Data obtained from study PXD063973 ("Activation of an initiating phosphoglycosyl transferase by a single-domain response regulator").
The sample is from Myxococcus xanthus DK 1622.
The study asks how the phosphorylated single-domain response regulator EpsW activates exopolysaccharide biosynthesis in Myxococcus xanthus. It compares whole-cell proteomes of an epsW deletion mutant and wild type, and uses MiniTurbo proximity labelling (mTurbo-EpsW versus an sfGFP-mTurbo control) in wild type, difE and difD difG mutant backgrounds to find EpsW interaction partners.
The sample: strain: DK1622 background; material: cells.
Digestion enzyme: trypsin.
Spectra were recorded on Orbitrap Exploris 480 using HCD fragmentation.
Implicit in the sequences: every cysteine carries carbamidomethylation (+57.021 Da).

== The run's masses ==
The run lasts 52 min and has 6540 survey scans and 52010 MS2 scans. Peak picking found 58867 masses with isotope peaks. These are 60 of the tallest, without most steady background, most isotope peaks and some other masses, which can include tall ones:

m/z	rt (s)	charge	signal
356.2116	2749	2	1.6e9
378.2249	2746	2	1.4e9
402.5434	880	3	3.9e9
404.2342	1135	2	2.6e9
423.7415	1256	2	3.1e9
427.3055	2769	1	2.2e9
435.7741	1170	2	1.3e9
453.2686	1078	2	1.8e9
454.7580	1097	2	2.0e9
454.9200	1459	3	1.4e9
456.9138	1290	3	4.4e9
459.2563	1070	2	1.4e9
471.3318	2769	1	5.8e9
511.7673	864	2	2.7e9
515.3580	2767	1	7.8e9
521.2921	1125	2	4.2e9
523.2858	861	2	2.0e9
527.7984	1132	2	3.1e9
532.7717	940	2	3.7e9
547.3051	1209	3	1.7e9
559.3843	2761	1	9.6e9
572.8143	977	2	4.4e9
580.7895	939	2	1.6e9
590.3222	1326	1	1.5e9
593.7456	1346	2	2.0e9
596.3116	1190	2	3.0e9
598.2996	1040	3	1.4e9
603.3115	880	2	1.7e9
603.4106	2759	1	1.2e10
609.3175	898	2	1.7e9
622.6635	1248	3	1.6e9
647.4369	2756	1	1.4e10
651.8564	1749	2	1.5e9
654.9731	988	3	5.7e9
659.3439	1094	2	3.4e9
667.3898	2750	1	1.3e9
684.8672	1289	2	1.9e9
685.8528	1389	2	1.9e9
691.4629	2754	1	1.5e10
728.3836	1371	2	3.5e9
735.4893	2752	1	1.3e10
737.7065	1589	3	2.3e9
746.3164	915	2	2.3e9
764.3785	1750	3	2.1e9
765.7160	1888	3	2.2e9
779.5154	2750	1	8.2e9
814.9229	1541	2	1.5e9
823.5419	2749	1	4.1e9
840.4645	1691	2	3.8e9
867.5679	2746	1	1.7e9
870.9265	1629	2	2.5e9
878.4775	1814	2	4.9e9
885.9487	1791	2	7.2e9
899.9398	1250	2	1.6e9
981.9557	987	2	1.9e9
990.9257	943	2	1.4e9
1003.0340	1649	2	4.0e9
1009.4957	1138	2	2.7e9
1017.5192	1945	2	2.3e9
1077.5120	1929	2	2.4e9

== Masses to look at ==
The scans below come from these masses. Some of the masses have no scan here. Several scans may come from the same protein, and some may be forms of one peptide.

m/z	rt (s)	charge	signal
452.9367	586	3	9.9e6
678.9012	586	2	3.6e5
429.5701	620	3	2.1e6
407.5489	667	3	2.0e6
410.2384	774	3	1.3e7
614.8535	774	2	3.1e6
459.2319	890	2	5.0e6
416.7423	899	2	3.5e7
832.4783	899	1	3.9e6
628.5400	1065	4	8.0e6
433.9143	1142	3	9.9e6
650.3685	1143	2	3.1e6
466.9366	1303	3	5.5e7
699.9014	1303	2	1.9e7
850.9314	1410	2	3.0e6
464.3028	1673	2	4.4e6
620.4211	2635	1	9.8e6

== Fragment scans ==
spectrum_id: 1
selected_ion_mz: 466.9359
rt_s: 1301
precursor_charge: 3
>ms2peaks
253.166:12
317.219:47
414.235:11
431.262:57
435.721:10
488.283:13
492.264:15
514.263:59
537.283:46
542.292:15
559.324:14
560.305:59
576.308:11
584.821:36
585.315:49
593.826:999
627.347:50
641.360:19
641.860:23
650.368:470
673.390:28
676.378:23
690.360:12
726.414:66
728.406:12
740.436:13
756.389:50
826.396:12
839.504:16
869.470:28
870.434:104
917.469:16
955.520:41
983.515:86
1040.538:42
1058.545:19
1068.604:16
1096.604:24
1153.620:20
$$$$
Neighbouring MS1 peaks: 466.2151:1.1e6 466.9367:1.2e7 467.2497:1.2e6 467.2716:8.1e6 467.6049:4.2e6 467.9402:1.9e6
Ion assignments:
* 317.22 = y3
* 414.24 = y4-17
* 431.26 = y4
* 514.26 = int(LRED)
* 537.28 = y9(2+)
* 542.29 = y5-18
* 560.31 = y5
* 584.82 = y10-18(2+)
* 585.32 = y10-17(2+)
* 593.83 = y10(2+)
* 641.36 = y11-18(2+)
* 641.86 = y11-17(2+)
* 650.37 = y11(2+)
* 673.39 = y6
* 726.41 = b6
* 839.50 = b7
Best match: VILREDIENLGK
Confidence: confident, 99%

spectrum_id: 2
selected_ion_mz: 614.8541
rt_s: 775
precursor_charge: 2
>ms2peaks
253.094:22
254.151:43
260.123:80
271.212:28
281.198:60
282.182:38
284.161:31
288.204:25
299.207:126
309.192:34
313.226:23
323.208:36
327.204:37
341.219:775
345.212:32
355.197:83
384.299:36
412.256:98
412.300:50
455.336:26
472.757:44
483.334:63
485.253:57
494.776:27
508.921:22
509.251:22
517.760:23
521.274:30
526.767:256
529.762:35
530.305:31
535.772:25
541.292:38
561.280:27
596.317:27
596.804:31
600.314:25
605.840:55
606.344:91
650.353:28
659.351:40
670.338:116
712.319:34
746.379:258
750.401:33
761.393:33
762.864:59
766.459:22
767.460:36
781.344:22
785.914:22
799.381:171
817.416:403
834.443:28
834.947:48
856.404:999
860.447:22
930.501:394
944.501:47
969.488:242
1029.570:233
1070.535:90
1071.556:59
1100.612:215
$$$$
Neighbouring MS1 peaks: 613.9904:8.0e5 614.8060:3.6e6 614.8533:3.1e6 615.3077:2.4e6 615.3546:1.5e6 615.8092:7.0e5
Ion assignments:
* 271.21 = a3
* 281.20 = b3-18
* 282.18 = b3-17
* 288.20 = y2
* 299.21 = b3
* 455.34 = a5
* 483.33 = b5
* 530.31 = y4
* 606.34 = precursor-17(2+)
* 659.35 = y5
* 746.38 = y6
* 817.42 = y7
* 930.50 = y8
* 1029.57 = y9
* 1100.61 = y10
Best match: KAVLASEQNLR
Confidence: confident, 99%
Probably mixed in: ASTLGEEEAPPK, charge 2, m/z 614.81; its peaks: b3 260.12, y3 341.22, y4 412.26, y6 670.34, y7 799.38, y8 856.40, y9 969.49, y10 1070.54

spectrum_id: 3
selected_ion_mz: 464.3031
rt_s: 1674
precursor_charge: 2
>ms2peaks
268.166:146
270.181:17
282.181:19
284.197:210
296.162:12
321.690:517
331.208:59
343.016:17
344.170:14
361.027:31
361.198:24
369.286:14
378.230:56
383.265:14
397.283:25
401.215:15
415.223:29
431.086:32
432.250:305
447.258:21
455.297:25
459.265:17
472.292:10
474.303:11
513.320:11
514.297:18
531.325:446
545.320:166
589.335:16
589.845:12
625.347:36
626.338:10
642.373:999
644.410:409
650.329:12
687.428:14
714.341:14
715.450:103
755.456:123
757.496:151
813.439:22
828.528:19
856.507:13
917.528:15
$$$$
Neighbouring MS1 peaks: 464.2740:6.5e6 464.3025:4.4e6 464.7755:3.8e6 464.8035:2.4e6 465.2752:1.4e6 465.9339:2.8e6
Ion assignments:
* 284.20 = b3
* 331.21 = y3
* 369.29 = a4
* 397.28 = b4
* 455.30 = precursor-18(2+)
* 514.30 = y5-17
* 531.33 = y5
* 644.41 = y6
* 757.50 = y7
Best match: GLLLVTGVR
Confidence: confident, 99%
Probably mixed in: ATLPLAWR, charge 2, m/z 464.27; its peaks: y2 361.20, y4 545.32, y5 642.37, y6 755.46, y7 856.51

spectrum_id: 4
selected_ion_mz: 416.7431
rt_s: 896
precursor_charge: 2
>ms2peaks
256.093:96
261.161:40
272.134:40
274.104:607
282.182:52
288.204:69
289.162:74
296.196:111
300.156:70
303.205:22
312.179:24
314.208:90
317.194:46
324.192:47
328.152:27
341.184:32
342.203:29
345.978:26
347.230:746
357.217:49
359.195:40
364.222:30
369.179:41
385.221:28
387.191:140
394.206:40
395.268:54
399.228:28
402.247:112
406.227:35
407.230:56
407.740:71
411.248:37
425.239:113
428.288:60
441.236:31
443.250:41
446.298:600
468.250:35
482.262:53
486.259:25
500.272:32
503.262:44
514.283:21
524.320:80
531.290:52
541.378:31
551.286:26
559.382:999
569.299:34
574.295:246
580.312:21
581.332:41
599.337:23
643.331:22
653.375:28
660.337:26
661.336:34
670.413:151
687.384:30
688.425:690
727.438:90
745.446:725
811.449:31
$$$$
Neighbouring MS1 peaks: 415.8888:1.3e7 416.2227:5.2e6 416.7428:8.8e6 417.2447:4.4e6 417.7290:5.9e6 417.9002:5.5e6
Ion assignments:
* 256.09 = b3-18
* 274.10 = b3
* 296.20 = int(LVT-18)
* 300.16 = int(GEL)
* 314.21 = int(LVT)
* 324.19 = int(ELV-18)
* 342.20 = int(ELV)
* 347.23 = y3
* 359.20 = a4
* 364.22 = y7-18(2+)
* 369.18 = b4-18
* 387.19 = b4
* 407.74 = precursor-18(2+)
* 428.29 = y4-18
* 443.25 = int(ELVT)
* 446.30 = y4
* 468.25 = b5-18
* 486.26 = b5
* 559.38 = y5
* 569.30 = b6-18
* 670.41 = y6-18
* 688.43 = y6
* 727.44 = y7-18
* 745.45 = y7
Best match: SGELVTVK
Confidence: confident, 99%

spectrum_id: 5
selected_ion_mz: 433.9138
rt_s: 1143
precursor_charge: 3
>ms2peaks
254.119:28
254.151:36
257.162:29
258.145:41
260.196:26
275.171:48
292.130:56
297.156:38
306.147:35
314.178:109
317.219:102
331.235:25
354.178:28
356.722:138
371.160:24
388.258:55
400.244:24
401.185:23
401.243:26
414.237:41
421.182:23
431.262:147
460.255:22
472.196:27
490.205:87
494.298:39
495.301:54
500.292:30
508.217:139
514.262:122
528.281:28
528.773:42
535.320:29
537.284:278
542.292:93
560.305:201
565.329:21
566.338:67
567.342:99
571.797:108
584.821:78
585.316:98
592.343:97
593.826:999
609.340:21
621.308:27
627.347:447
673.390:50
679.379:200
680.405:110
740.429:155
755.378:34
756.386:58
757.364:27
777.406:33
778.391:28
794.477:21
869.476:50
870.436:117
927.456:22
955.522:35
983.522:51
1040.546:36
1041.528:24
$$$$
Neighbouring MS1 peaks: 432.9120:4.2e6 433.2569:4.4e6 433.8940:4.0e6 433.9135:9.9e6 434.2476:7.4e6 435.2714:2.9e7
Compared with scan 1, the neutral mass is about 99.07 Da lighter. Recurring here: that scan's y3, y4, y5, y6, y9(2+) and y10(2+). Moved by the same mass: scan 1's b6 to 627.35 (b5 here), b7 to 740.43 (b6 here).
Ion assignments:
* 314.18 = b5(2+)
* 317.22 = y3
* 414.24 = y4-17
* 431.26 = y4
* 514.26 = int(LRED)
* 528.28 = y9-18(2+)
* 528.77 = y9-17(2+)
* 537.28 = y9(2+)
* 542.29 = y5-18
* 560.31 = y5
* 584.82 = y10-18(2+)
* 585.32 = y10-17(2+)
* 593.83 = y10(2+)
* 609.34 = b5-18
* 627.35 = b5
* 673.39 = y6
* 740.43 = b6
* 869.48 = b7
* 955.52 = a8
* 983.52 = b8
Best match: ILREDIENLGK
Confidence: confident, 99%

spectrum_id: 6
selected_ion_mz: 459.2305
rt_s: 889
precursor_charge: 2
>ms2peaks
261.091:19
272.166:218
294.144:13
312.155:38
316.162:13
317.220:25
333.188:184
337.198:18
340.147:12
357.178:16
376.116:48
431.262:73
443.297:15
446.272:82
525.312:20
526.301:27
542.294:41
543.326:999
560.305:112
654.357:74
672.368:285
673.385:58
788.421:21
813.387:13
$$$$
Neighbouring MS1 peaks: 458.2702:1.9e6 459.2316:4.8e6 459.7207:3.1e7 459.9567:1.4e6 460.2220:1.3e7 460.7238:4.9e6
Against scan 5, the neutral mass is about 382.27 Da lighter. Recurring here: that scan's y3, y4, y5 and y6.
Ion assignments:
* 317.22 = y3
* 337.20 = y6(2+)
* 340.15 = b3-18
* 431.26 = y4
* 542.29 = y5-18
* 560.31 = y5
* 673.39 = y6
* 788.42 = y7
Best match: EDIENLGK
Confidence: probable, 90%
Probably mixed in: DMEPIGTR, charge 2, m/z 459.72; its peaks: y3 333.19, b3 376.12, y4 446.27, y5 543.33, y6 672.37

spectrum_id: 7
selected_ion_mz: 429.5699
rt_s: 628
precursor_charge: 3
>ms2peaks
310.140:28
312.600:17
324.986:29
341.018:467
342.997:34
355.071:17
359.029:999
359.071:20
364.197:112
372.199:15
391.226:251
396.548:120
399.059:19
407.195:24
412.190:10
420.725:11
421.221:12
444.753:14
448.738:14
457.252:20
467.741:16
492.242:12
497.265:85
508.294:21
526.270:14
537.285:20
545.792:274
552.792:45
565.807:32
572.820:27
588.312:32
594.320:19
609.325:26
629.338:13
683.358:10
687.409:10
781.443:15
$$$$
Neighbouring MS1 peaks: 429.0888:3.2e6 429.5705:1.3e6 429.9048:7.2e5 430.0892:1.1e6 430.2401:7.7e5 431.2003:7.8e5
Ion assignments:
* 310.14 = int(PPD)
* 364.20 = y10(3+)
* 391.23 = y7(2+)
* 396.55 = y11(3+)
* 407.20 = int(PPPD)
* 448.74 = y8(2+)
* 497.27 = y9(2+)
* 545.79 = y10(2+)
* 594.32 = y11(2+)
* 781.44 = y7
Best match: VPPPDPAQRPGR
Confidence: probable, 90%

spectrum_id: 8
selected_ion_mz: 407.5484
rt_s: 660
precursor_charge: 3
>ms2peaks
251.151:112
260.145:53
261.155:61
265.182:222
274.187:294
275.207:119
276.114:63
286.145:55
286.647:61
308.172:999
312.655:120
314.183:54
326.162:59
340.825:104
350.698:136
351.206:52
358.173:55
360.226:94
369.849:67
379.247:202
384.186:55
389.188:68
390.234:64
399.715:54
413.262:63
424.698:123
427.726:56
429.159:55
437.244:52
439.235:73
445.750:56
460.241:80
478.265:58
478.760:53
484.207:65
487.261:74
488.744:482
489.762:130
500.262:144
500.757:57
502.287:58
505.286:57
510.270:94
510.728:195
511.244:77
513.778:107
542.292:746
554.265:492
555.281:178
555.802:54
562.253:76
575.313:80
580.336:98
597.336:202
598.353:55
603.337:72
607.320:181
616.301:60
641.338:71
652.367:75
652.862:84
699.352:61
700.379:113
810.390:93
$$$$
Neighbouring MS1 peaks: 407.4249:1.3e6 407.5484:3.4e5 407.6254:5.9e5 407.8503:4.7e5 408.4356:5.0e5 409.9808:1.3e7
Ion assignments:
* 274.19 = y2
* 312.66 = b6(2+)
* 478.27 = y8(2+)
* 513.78 = y9(2+)
* 542.29 = y10(2+)
* 597.34 = y5
Best match: HGAAMRPPEVR
Confidence: confident, 99%

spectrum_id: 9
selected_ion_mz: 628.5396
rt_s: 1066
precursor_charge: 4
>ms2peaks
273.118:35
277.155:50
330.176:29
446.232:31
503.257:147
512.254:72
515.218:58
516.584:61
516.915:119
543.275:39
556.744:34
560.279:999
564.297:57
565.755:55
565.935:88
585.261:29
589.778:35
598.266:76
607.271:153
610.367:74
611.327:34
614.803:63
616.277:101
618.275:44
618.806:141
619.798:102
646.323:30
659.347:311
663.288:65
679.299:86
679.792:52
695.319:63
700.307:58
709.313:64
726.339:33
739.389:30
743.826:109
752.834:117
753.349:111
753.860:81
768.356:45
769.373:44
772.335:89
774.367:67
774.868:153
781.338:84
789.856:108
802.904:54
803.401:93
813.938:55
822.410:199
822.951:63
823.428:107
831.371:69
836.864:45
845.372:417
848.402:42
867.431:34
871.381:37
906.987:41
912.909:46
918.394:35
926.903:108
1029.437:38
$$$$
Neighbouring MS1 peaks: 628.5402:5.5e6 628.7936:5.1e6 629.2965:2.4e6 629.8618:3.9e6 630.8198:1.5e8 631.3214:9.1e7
Ion assignments: none made
Best match: no confident match

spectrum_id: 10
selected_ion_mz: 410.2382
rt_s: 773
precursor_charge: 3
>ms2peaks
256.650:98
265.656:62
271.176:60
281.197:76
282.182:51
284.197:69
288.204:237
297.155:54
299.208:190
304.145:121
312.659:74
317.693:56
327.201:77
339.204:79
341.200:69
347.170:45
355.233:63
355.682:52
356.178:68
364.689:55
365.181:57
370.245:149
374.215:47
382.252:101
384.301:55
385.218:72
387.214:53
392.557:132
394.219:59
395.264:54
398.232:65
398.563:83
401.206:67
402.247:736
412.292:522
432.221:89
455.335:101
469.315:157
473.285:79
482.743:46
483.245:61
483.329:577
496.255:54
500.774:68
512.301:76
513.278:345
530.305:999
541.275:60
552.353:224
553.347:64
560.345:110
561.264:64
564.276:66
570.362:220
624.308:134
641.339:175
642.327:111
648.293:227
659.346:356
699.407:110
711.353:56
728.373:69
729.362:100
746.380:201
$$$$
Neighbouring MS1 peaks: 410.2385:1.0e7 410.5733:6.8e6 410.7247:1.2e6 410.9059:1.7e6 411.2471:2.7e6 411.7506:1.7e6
The same neutral mass as scan 2, in a different charge state and at about the same time. Shared peaks include that scan's b3, b5, y2, y4, y5 and y6.
Ion assignments:
* 265.66 = y4(2+)
* 271.18 = y2-17
* 281.20 = b3-18
* 282.18 = b3-17
* 284.20 = int(AVL)
* 288.20 = y2
* 299.21 = b3
* 341.20 = b7-18(2+)
* 355.23 = int(AVLA)
* 364.69 = y6-18(2+)
* 365.18 = y6-17(2+)
* 384.30 = a4
* 385.22 = y3-17
* 395.26 = b4-17
* 401.21 = int(LASE)
* 402.25 = y3
* 412.29 = b4
* 455.34 = a5
* 483.33 = b5
* 513.28 = y4-17
* 530.31 = y4
* 552.35 = b6-18
* 570.36 = b6
* 641.34 = y5-18
* 642.33 = y5-17
* 659.35 = y5
* 699.41 = b7
* 728.37 = y6-18
* 746.38 = y6
Best match: KAVLASEQNLR
Confidence: confident, 99%
Probably mixed in: KAVAVLSEQER, charge 3, m/z 410.57; its peaks: b4 370.25, y3 432.22, b5 469.32, y4 561.26, y5 648.29

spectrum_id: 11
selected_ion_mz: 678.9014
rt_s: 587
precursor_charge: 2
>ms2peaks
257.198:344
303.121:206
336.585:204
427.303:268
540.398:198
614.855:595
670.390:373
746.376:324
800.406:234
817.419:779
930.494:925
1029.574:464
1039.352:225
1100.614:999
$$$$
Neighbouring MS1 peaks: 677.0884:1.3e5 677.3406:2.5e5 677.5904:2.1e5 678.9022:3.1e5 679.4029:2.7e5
Against scan 2, this peptide measures about 128.09 Da heavier. The peaks in common include that scan's y6, y7, y8, y9 and y10. Moved by the same mass: that scan's b3 to 427.30 (b4 here).
Ion assignments:
* 257.20 = b2
* 427.30 = b4
* 540.40 = b5
* 614.86 = y11(2+)
* 670.39 = precursor-17(2+)
* 746.38 = y6
* 817.42 = y7
* 930.49 = y8
* 1029.57 = y9
* 1100.61 = y10
Best match: KKAVLASEQNLR
Confidence: confident, 99%

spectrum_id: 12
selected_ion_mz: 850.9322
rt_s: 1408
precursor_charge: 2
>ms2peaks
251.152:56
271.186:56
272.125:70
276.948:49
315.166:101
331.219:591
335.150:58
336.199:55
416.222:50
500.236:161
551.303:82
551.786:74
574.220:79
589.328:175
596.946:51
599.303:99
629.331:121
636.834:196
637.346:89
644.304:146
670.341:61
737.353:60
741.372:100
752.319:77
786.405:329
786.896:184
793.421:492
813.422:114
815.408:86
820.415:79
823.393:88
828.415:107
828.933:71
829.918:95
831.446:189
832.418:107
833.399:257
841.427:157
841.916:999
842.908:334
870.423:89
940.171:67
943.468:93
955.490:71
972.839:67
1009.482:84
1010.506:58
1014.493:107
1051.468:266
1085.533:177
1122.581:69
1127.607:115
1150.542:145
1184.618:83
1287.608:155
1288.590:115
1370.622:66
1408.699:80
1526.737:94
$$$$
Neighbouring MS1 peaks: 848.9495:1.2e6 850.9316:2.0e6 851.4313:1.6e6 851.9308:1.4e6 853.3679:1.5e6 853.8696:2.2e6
Ion assignments:
* 272.13 = int(AEA)
* 331.22 = y2
* 500.24 = b5
* 551.79 = y10(2+)
* 599.30 = b6
* 629.33 = y5-17
* 636.83 = y12(2+)
* 670.34 = b7
* 741.37 = b8
* 793.42 = y15(2+)
* 813.42 = y7-18
* 831.45 = y7
* 841.92 = precursor-18(2+)
* 870.42 = b9
* 943.47 = y8-17
* 1014.49 = y9-17
* 1085.53 = y10-17
* 1184.62 = y11-17
* 1370.62 = b14
* 1526.74 = b15
Best match: DIAEAVAAEGQSIDRR
Confidence: confident, 99%

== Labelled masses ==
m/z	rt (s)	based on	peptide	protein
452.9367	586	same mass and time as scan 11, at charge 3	KKAVLASEQNLR	rplI
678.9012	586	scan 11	KKAVLASEQNLR	rplI
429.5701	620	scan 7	VPPPDPAQRPGR	DnaJ domain protein (Q1DEL0)
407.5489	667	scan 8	HGAAMRPPEVR	DnaJ domain protein (Q1DEL0)
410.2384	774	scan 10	KAVLASEQNLR	rplI
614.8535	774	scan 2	KAVLASEQNLR	rplI
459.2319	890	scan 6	EDIENLGK	rplI
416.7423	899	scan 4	SGELVTVK	rplI
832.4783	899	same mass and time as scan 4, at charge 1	SGELVTVK	rplI
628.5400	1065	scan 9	not assigned	-
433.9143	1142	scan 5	ILREDIENLGK	rplI
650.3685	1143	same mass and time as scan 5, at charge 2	ILREDIENLGK	rplI
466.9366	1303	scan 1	VILREDIENLGK	rplI
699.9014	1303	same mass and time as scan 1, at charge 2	VILREDIENLGK	rplI
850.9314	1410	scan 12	DIAEAVAAEGQSIDRR	rplI
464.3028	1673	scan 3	GLLLVTGVR	DnaJ domain protein (Q1DEL0)
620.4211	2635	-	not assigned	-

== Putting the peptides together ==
- Scans 1, 2, 4, 5, 6, 10, 11 and 12: 7 peptides of Large ribosomal subunit protein bL9 (rplI, Q1D289). These scans cover residues 3-22, 34-45 and 97-112 of its 147 residues.
- Scans 3, 7 and 8: 3 peptides of DnaJ domain protein (MXAN_0645, Q1DEL0). These scans cover residues 25-44 and 135-146 of its 263 residues.